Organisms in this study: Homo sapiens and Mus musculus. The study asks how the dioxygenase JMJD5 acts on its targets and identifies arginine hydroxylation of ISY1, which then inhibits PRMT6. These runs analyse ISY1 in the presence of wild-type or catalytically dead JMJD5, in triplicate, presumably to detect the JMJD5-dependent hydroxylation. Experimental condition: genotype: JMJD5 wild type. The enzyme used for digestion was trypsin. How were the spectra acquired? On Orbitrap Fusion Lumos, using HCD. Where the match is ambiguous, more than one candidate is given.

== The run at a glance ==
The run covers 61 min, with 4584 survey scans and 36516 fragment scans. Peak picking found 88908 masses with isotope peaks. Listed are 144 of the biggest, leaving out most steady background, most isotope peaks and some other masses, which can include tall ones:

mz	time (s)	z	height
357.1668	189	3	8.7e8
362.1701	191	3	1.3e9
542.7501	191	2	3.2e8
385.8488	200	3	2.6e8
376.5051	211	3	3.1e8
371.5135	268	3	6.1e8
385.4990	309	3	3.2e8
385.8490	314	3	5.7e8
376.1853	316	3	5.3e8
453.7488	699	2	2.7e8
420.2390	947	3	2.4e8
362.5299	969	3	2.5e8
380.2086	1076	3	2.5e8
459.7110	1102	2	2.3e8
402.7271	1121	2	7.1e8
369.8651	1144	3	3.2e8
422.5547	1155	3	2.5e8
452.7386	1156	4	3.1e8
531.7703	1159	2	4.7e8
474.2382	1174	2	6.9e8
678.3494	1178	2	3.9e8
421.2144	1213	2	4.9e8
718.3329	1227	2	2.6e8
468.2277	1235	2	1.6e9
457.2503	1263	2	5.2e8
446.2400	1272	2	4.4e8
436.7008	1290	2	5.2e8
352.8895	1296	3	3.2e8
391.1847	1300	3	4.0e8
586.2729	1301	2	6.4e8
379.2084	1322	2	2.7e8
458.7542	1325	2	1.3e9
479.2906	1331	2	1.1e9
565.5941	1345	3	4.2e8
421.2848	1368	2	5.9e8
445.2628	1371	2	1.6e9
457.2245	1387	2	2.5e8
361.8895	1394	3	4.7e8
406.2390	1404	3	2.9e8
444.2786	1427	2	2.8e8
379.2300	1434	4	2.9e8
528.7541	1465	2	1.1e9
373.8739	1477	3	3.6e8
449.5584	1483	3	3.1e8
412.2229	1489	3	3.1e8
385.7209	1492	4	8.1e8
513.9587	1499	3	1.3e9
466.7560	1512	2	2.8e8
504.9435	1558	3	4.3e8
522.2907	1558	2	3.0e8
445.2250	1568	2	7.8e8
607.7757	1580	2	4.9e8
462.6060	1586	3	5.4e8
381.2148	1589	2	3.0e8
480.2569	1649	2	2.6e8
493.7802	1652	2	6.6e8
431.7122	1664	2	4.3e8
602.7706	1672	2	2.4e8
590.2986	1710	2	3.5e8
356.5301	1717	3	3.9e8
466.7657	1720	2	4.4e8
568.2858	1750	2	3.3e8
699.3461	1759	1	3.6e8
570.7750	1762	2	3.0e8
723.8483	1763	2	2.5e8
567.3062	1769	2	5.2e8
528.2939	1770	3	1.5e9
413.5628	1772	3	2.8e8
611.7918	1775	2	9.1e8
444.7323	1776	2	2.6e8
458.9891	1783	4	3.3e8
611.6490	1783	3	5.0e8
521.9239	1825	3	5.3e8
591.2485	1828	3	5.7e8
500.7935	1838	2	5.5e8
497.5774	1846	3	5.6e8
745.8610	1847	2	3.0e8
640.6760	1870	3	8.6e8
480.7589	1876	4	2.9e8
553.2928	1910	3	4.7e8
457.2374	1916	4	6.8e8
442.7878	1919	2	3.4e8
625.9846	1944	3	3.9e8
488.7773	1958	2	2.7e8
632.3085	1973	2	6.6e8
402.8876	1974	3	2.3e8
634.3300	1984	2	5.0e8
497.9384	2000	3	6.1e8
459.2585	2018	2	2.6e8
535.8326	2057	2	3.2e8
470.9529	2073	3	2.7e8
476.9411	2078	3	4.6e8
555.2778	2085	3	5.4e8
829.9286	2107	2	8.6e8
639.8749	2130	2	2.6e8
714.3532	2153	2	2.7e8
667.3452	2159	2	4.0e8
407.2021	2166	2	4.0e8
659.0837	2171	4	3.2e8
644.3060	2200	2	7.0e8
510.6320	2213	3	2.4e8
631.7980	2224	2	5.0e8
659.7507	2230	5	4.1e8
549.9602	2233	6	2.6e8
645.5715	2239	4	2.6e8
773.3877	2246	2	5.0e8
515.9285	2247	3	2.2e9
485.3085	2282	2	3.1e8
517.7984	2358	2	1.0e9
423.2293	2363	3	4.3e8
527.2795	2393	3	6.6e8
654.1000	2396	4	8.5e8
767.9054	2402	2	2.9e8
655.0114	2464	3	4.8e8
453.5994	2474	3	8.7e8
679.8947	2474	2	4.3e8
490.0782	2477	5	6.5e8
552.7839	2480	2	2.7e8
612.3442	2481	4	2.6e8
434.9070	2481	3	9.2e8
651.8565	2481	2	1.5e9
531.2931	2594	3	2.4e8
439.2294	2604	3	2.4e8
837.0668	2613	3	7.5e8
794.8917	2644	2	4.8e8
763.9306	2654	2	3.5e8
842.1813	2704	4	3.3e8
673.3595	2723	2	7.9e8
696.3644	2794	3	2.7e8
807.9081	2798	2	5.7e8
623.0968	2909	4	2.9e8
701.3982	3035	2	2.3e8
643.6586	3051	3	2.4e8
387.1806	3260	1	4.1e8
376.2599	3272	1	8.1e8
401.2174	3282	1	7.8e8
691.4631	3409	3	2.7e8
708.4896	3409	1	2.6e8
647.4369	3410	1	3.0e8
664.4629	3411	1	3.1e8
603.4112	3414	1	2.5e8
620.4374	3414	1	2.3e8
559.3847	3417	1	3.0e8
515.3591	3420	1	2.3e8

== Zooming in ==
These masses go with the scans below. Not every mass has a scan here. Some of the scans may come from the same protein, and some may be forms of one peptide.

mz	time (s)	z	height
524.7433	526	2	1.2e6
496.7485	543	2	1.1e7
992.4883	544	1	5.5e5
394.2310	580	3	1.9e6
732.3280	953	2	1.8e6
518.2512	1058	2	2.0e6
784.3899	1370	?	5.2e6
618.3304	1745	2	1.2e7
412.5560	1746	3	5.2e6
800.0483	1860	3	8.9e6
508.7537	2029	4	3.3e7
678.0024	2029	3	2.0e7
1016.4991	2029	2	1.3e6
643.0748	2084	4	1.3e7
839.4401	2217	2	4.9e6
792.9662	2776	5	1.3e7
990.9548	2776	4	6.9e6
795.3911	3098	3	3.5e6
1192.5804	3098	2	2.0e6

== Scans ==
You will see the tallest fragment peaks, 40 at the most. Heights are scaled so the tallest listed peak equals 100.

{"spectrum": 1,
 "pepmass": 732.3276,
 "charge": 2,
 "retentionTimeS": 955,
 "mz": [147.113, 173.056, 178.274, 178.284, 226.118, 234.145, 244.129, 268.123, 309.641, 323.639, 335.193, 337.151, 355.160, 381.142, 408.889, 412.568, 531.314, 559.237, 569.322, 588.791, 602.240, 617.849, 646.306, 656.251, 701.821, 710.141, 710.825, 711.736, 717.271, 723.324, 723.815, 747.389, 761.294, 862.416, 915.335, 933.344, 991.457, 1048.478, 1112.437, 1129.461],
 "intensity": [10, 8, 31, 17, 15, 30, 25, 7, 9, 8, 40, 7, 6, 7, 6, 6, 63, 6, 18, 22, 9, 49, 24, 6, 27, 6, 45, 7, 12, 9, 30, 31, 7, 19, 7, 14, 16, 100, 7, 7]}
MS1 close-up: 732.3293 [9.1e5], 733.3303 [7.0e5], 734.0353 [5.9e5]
Peak assignments: 147.113 = y1 +K | 234.145 = y2 +S | 335.193 = y3 +T | 531.314 = y5 +PV | 747.389 = y7 +SE | 862.416 = y8 +D | 991.457 = y9 +E | 1048.478 = y10 +G | 588.791 = y11++ +K | 646.306 = y12++ +D | 173.056 = b1 +(carb)-E | 602.240 = b5 | 717.271 = b6 +D | 933.344 = b8 +SE | 1129.461 = b10 +PV | 915.335 = b8-H2O | 1112.437 = b10-NH3 | 723.324 = p-H2O++ | 723.815 = p-NH3++ | 244.129 = internal DK
ID: (carb)-EDKGEDSEPVTSK (highly likely)

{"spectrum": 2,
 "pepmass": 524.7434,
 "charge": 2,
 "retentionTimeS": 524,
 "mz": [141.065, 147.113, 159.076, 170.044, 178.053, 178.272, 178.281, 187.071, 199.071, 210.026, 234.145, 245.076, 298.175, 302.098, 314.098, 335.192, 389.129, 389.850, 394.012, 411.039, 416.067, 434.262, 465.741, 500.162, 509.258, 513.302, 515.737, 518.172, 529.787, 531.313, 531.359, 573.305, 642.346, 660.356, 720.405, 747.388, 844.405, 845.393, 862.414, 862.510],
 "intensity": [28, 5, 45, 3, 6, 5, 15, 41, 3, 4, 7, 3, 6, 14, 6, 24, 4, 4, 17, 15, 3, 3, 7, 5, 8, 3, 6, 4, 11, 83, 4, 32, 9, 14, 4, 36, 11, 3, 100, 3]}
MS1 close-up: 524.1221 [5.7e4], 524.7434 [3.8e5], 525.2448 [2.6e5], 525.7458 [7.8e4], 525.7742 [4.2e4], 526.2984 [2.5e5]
Against scan 1, the neutral mass is about 415.17 Da lighter. Shared peaks include scan 1's y1, y2, y3, y5, y7 and y8. Moved by the same mass: scan 1's b5 to 187.071 (b2 here), b6 to 302.098 (b3 here), b8 to 518.172 (b5 here).
Peak assignments: 147.113 = y1 +K | 234.145 = y2 +S | 335.192 = y3 +T | 434.262 = y4 +V | 531.313 = y5 +P | 660.356 = y6 +E | 747.388 = y7 +S | 862.414 = y8 +D | 187.071 = b2 +GE | 302.098 = b3 +D | 389.129 = b4 +S | 518.172 = b5 +E | 513.302 = y5-H2O | 642.346 = y6-H2O | 844.405 = y8-H2O | 845.393 = y8-NH3 | 500.162 = b5-H2O | 159.076 = a2 | 515.737 = p-H2O++ | 245.076 = internal ED | 298.175 = internal PVT
ID: GEDSEPVTSK (almost certain)

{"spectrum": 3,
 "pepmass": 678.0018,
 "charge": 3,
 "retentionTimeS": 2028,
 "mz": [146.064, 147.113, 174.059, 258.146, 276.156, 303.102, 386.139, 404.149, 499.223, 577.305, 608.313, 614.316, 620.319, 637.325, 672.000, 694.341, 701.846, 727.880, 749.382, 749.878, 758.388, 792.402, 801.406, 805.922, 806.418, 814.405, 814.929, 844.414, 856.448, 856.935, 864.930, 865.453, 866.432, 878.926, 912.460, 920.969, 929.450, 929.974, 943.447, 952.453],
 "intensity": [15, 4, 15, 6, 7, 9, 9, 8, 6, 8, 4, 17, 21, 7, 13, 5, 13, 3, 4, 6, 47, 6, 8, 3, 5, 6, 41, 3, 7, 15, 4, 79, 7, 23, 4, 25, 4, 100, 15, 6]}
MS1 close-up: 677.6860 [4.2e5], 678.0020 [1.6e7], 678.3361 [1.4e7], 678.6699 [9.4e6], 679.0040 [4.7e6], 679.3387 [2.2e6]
Peak assignments: 147.113 = y1 +K | 276.156 = y2 +E | 637.325 = y9++ | 701.846 = y10++ +E | 758.388 = y11++ +L | 814.929 = y12++ +I | 865.453 = y13++ +T | 577.305 = y13+++ | 929.974 = y14++ +E | 620.319 = y14+++ | 174.059 = b1 +(ac)-M | 303.102 = b2 +E | 404.149 = b3 +T | 814.405 = b12++ | 878.926 = b13++ +E | 943.447 = b14++ +E | 258.146 = y2-H2O | 749.382 = y11-H2O++ | 749.878 = y11-NH3++ | 805.922 = y12-H2O++ | 806.418 = y12-NH3++ | 856.448 = y13-H2O++ | 856.935 = y13-NH3++ | 920.969 = y14-H2O++ | 386.139 = b3-H2O | 499.223 = b4-H2O | 146.064 = a1 | 672.000 = p-H2O+++
ID: (ac)-METILEQQRRYHEEK (almost certain)

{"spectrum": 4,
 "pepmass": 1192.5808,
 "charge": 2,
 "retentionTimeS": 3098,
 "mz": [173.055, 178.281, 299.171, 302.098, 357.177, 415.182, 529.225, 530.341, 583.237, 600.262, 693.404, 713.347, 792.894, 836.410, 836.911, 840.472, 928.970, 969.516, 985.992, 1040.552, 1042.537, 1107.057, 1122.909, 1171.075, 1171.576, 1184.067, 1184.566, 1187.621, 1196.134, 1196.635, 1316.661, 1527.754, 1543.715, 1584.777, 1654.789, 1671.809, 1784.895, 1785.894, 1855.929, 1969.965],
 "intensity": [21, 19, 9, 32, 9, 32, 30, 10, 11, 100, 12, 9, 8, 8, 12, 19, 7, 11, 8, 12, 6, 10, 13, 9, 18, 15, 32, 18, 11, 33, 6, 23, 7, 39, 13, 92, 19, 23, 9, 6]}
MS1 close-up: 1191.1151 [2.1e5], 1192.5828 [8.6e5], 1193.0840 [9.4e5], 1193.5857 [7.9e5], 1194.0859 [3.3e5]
Peak assignments: 530.341 = y4 | 693.404 = y5 +Y | 840.472 = y6 +F | 969.516 = y7 +E | 1040.552 = y8 +A | 1187.621 = y9 +F | 1316.661 = y10 +E | 1527.754 = y12 +PN | 1584.777 = y13 +G | 792.894 = y13++ | 1671.809 = y14 +S | 836.410 = y14++ | 1784.895 = y15 +I | 1855.929 = y16 +A | 1969.965 = y17 +N | 173.055 = b1 +(carb)-E | 302.098 = b2 +E | 415.182 = b3 +L | 529.225 = b4 +N | 600.262 = b5 +A | 713.347 = b6 +I | 1654.789 = y14-NH3 | 583.237 = b5-NH3 | 1184.067 = p-NH3++ | 299.171 = internal LNA | 357.177 = internal ELN | 836.911 = y14++ isotope | 1184.566 = p-NH3++ isotope | 1785.894 = y15 isotope
ID: (carb)-EELNAISGPNEFAEFYNRLK (highly likely)

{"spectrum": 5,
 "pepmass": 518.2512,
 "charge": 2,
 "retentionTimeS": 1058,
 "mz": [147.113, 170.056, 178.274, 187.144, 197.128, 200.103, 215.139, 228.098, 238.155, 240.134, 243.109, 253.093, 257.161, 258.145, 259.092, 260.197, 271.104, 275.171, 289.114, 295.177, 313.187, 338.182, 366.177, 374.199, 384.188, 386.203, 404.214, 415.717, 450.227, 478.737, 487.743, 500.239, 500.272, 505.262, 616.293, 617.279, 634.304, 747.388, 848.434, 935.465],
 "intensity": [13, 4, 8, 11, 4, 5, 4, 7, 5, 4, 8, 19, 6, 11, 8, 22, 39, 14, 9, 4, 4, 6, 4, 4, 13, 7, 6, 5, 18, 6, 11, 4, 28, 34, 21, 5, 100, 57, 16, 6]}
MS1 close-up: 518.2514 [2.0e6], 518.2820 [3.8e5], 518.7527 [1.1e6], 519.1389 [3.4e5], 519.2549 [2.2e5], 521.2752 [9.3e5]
Peak assignments: 147.113 = y1 +K | 275.171 = y2 +Q | 404.214 = y3 +E | 505.262 = y4 +T | 634.304 = y5 +E | 747.388 = y6 +I | 374.199 = y6++ | 848.434 = y7 +T | 935.465 = y8 +S | 289.114 = b3 +(carb)-GST | 257.161 = y2-H2O | 258.145 = y2-NH3 | 386.203 = y3-H2O | 616.293 = y5-H2O | 617.279 = y5-NH3 | 415.717 = y7-H2O++ | 170.056 = b2-H2O | 271.104 = b3-H2O | 384.188 = b4-H2O | 187.144 = internal TI-CO | 197.128 = internal TI-H2O | 215.139 = internal TI
ID: (carb)-GSTIETEQK (highly likely)

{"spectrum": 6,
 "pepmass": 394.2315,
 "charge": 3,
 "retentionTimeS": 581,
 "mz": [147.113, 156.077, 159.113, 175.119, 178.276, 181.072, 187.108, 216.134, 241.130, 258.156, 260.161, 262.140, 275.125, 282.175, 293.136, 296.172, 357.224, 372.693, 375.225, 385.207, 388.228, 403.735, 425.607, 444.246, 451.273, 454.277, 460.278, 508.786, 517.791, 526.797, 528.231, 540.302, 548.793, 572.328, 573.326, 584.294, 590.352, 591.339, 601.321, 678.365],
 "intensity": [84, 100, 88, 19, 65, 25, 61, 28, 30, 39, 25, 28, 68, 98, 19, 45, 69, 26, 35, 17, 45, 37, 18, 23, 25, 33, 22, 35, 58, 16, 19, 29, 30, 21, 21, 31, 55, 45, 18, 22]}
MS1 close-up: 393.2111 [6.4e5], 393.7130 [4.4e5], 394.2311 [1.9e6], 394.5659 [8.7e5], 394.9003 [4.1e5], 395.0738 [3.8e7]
Peak assignments: 147.113 = y1 +K | 262.140 = y2 +D | 375.225 = y3 +L | 590.352 = y5 +SK | 258.156 = b2 +TR | 357.224 = b3 +V | 454.277 = b4 +P | 591.339 = b5 +H | 296.172 = b5++ | 678.365 = b6 +S | 403.735 = b7++ +K | 460.278 = b8++ +L | 517.791 = b9++ +D | 241.130 = b2-NH3 | 573.326 = b5-H2O | 451.273 = b8-H2O++ | 508.786 = b9-H2O++ | 388.228 = p-H2O+++ | 216.134 = internal SK | 444.246 = internal SKLD
ID: TRVPHSKLDK (almost certain)

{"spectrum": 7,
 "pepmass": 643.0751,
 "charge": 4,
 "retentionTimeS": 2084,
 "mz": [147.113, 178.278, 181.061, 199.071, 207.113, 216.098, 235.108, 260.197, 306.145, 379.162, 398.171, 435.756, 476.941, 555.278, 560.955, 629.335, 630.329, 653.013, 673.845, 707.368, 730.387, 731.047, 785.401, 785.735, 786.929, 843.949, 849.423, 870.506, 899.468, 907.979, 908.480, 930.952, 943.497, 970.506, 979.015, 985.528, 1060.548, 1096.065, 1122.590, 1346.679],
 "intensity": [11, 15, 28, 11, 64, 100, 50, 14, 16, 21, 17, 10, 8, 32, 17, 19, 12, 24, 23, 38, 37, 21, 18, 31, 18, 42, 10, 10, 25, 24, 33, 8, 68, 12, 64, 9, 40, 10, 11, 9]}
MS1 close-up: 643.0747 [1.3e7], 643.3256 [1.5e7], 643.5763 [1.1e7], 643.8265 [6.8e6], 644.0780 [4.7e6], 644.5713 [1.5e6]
Peak assignments: 147.113 = y1 +K | 260.197 = y2 +L | 870.506 = y8 | 435.756 = y8++ | 985.528 = y9 +D | 1122.590 = y10 +H | 630.329 = y11++ +H | 1346.679 = y12 +S | 673.845 = y12++ | 730.387 = y13++ +L | 786.929 = y14++ +L | 843.949 = y15++ +N | 907.979 = y16++ +Q | 943.497 = y17++ +A | 629.335 = y17+++ | 979.015 = y18++ +A | 653.013 = y18+++ | 1060.548 = y19++ +Y | 707.368 = y19+++ | 1096.065 = y20++ +A | 731.047 = y20+++ | 785.401 = y21+++ +Y | 216.098 = b2 +SQ | 379.162 = b3 +Y | 899.468 = y16-NH3++ | 970.506 = y18-NH3++ | 199.071 = b2-NH3 | 207.113 = internal YA-CO | 235.108 = internal YA | 306.145 = internal AYA | 398.171 = internal YAY | 785.735 = y21+++ isotope | 908.480 = y16++ isotope
ID: SQYAYAAQNLLSHHDSHSSVILK (almost certain)

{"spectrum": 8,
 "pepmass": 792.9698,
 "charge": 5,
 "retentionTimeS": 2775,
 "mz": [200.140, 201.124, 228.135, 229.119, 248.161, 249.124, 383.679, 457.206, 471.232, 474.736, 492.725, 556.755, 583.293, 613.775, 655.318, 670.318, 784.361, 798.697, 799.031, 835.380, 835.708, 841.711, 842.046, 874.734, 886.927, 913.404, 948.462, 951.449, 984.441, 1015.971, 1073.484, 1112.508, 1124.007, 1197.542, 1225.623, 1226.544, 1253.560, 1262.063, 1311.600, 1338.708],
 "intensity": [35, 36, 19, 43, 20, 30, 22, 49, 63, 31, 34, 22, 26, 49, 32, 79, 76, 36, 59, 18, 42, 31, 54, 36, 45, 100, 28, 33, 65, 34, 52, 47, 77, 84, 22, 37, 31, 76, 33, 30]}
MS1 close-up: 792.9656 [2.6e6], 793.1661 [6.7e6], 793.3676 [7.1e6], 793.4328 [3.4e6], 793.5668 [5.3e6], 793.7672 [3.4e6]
Peak assignments: 583.293 = y4 | 835.380 = y6 +HD | 948.462 = y7 +L | 474.736 = y7++ | 886.927 = y14++ | 951.449 = y15++ +E | 1015.971 = y16++ +E | 1073.484 = y17++ +D | 1124.007 = y18++ +T | 1197.542 = y19++ +F | 798.697 = y19+++ | 1262.063 = y20++ +E | 841.711 = y20+++ | 471.232 = b4 | 655.318 = b6 +PS | 784.361 = b7 +E | 913.404 = b8 +E | 457.206 = b8++ | 984.441 = b9 +A | 492.725 = b9++ | 1112.508 = b10 +Q | 556.755 = b10++ | 1226.544 = b11 +N | 613.775 = b11++ | 670.318 = b12++ +L | 1311.600 = b23++ | 874.734 = b23+++ | 1253.560 = y20-NH3++ | 383.679 = b7-H2O++ | 200.140 = internal NL-CO | 201.124 = internal VE-CO | 228.135 = internal NL | 229.119 = internal VE | 249.124 = internal FT | 799.031 = y19+++ isotope | 842.046 = y20+++ isotope
ID: ARENPSEEAQNLVEFTDEEGYGRYLDLHDC(cam)YLK (highly likely)

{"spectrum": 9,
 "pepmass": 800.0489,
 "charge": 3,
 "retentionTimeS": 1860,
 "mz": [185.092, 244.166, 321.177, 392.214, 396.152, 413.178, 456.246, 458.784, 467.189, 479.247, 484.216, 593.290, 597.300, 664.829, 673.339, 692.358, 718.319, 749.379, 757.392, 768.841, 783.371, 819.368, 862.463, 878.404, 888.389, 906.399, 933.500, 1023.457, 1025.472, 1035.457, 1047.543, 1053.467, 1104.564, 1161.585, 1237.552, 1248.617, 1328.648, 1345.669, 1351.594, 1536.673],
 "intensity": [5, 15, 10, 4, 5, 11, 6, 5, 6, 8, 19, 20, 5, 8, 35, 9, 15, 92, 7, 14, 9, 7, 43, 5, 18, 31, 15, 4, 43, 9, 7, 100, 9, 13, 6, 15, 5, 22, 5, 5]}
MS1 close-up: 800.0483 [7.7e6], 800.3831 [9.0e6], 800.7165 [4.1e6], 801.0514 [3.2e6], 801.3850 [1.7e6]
Peak assignments: 321.177 = y3 +SSK | 392.214 = y4 +A | 479.247 = y5 +S | 593.290 = y6 +N | 692.358 = y7 +V | 749.379 = y8 +G | 862.463 = y9 +I | 933.500 = y10 +A | 1047.543 = y11 +N | 1104.564 = y12 +G | 1161.585 = y13 +G | 1248.617 = y14 +S | 1345.669 = y15 +P | 673.339 = y15++ | 718.319 = b6 | 819.368 = b7 +T | 906.399 = b8 +S | 1053.467 = b9 +F | 1237.552 = b11 +PS | 1351.594 = b13 +GG | 1536.673 = b15 +NA | 768.841 = b15++ | 1328.648 = y15-NH3 | 664.829 = y15-NH3++ | 888.389 = b8-H2O | 1035.457 = b9-H2O | 878.404 = a8 | 1025.472 = a9 | 185.092 = internal PS | 413.178 = internal PSGGN | 484.216 = internal PSGGNA
ID: VSRMEDTSFPSGGNAIGVNSASSK (almost certain)

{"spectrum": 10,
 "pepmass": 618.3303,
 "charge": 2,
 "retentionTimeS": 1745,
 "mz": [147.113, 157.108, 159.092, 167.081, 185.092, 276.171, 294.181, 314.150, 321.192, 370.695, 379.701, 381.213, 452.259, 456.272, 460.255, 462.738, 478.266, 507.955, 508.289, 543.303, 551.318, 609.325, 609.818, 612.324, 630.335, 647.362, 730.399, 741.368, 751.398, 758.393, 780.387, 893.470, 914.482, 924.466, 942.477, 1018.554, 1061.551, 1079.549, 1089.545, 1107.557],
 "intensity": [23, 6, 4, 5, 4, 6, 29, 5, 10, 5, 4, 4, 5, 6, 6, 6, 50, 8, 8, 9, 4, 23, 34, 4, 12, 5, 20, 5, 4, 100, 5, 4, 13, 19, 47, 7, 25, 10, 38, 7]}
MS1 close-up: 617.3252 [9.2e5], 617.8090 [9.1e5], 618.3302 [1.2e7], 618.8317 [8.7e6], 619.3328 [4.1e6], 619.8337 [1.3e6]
Peak assignments: 147.113 = y1 +K | 294.181 = y2 +F | 381.213 = y3 +S | 478.266 = y4 +P | 780.387 = y7 +SSQ | 893.470 = y8 +L | 1079.549 = y9 +W | 456.272 = b3 +RWL | 543.303 = b4 +S | 630.335 = b5 +S | 758.393 = b6 +Q | 379.701 = b6++ | 942.477 = b8 +PS | 1089.545 = b9 +F | 276.171 = y2-H2O | 460.255 = y4-H2O | 612.324 = b5-H2O | 741.368 = b6-NH3 | 370.695 = b6-H2O++ | 924.466 = b8-H2O | 462.738 = b8-H2O++ | 730.399 = a6 | 914.482 = a8 | 1061.551 = a9 | 609.325 = p-H2O++ | 609.818 = p-NH3++ | 167.081 = internal PS-H2O | 185.092 = internal PS | 159.092 = W immonium
ID: RWLSSQPSFK (almost certain)

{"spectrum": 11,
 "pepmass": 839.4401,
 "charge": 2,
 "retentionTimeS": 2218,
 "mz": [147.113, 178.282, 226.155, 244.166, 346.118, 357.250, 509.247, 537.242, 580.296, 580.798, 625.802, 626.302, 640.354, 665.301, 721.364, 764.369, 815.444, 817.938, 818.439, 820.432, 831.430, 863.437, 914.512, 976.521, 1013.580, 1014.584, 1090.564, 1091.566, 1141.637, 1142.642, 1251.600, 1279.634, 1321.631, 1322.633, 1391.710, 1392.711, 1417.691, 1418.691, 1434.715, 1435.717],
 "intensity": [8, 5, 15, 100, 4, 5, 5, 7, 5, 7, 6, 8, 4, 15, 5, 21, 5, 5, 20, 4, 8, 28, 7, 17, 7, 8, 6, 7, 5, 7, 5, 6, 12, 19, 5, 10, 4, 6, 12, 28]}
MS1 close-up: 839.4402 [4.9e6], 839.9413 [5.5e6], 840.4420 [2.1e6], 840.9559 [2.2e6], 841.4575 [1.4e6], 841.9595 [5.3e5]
Peak assignments: 147.113 = y1 +K | 244.166 = y2 +P | 357.250 = y3 +I | 815.444 = y7 | 914.512 = y8 +V | 1013.580 = y9 +V | 1141.637 = y10 +Q | 537.242 = b4 | 665.301 = b5 +Q | 764.369 = b6 +V | 863.437 = b7 +V | 976.521 = b8 +I | 1090.564 = b9 +N | 625.802 = b10++ +C(cam) | 1321.631 = b11 +A | 1434.715 = b12 +I | 226.155 = y2-H2O | 1417.691 = b12-NH3 | 509.247 = a4 | 346.118 = internal NC(cam)A | 626.302 = b10++ isotope | 1014.584 = y9 isotope | 1091.566 = b9 isotope | 1322.633 = b11 isotope | 1418.691 = b12-NH3 isotope
ID: (carb)-IQDHQVVINC(cam)AIPK (more likely than not)

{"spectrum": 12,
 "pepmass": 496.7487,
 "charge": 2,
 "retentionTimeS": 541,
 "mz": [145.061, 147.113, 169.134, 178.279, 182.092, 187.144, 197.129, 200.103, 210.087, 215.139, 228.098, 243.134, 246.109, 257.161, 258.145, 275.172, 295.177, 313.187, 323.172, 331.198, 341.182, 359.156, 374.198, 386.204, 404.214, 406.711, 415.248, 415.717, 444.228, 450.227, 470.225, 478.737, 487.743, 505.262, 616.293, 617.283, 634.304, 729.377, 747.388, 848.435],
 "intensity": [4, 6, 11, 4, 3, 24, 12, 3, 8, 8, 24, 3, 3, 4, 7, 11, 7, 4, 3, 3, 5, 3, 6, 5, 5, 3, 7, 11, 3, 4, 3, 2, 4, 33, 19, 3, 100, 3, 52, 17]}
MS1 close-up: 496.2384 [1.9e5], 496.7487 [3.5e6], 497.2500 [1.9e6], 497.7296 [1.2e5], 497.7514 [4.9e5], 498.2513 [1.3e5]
Relative to scan 5, this peptide measures about 43.01 Da lighter. The peaks in common include that scan's y1, y2, y3, y4, y5, y6, y6++ and y7. Shifted by that mass: scan 5's b3 to 246.109.
Peak assignments: 147.113 = y1 +K | 275.172 = y2 +Q | 404.214 = y3 +E | 505.262 = y4 +T | 634.304 = y5 +E | 747.388 = y6 +I | 374.198 = y6++ | 848.435 = y7 +T | 145.061 = b2 +GS | 246.109 = b3 +T | 257.161 = y2-H2O | 258.145 = y2-NH3 | 386.204 = y3-H2O | 616.293 = y5-H2O | 617.283 = y5-NH3 | 729.377 = y6-H2O | 415.717 = y7-H2O++ | 228.098 = b3-H2O | 341.182 = b4-H2O | 470.225 = b5-H2O | 487.743 = p-H2O++ | 187.144 = internal TI-CO | 197.129 = internal TI-H2O | 215.139 = internal TI | 243.134 = internal IE | 359.156 = internal TEQ
ID: GSTIETEQK (almost certain)

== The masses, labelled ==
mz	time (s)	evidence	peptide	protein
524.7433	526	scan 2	GEDSEPVTSK	ENAH
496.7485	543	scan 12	GSTIETEQK	ENAH
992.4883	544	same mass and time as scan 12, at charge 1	GSTIETEQK	ENAH
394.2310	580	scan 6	TRVPHSKLDK	CCNT1
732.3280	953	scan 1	(carb)-EDKGEDSEPVTSK	ENAH
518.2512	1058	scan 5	(carb)-GSTIETEQK	ENAH
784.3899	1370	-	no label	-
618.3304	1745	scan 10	RWLSSQPSFK	CCNT1
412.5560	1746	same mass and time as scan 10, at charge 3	RWLSSQPSFK	CCNT1
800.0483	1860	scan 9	VSRMEDTSFPSGGNAIGVNSASSK	ENAH
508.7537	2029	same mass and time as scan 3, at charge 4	(ac)-METILEQQRRYHEEK	SF3A3
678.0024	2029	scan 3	(ac)-METILEQQRRYHEEK	SF3A3
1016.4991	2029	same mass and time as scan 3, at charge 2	(ac)-METILEQQRRYHEEK	SF3A3
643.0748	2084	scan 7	SQYAYAAQNLLSHHDSHSSVILK	CCNT1
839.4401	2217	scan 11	(carb)-IQDHQVVINC(cam)AIPK (uncertain)	ENAH, if the peptide is right
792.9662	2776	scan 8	ARENPSEEAQNLVEFTDEEGYGRYLDLHDC(cam)YLK	SF3A3
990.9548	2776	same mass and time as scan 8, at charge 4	ARENPSEEAQNLVEFTDEEGYGRYLDLHDC(cam)YLK	SF3A3
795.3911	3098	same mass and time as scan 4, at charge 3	(carb)-EELNAISGPNEFAEFYNRLK	SF3A3
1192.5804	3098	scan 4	(carb)-EELNAISGPNEFAEFYNRLK	SF3A3

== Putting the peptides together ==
- Scans 1, 2, 5, 9 and 12: 4 peptides of Protein enabled homolog (ENAH, Q8N8S7). These scans cover residues 404-427 and 462-483 of its 591 residues. Scan 11 may belong here too.
- Scans 3, 4 and 8: 3 peptides of Splicing factor 3A subunit 3 (SF3A3, Q12874). These scans cover residues 1-15, 70-89 and 116-148 of its 501 residues.
- Scans 6, 7 and 10: 3 peptides of Cyclin-T1 (CCNT1, O60563). These scans cover residues 333-342, 416-438 and 632-641 of its 726 residues.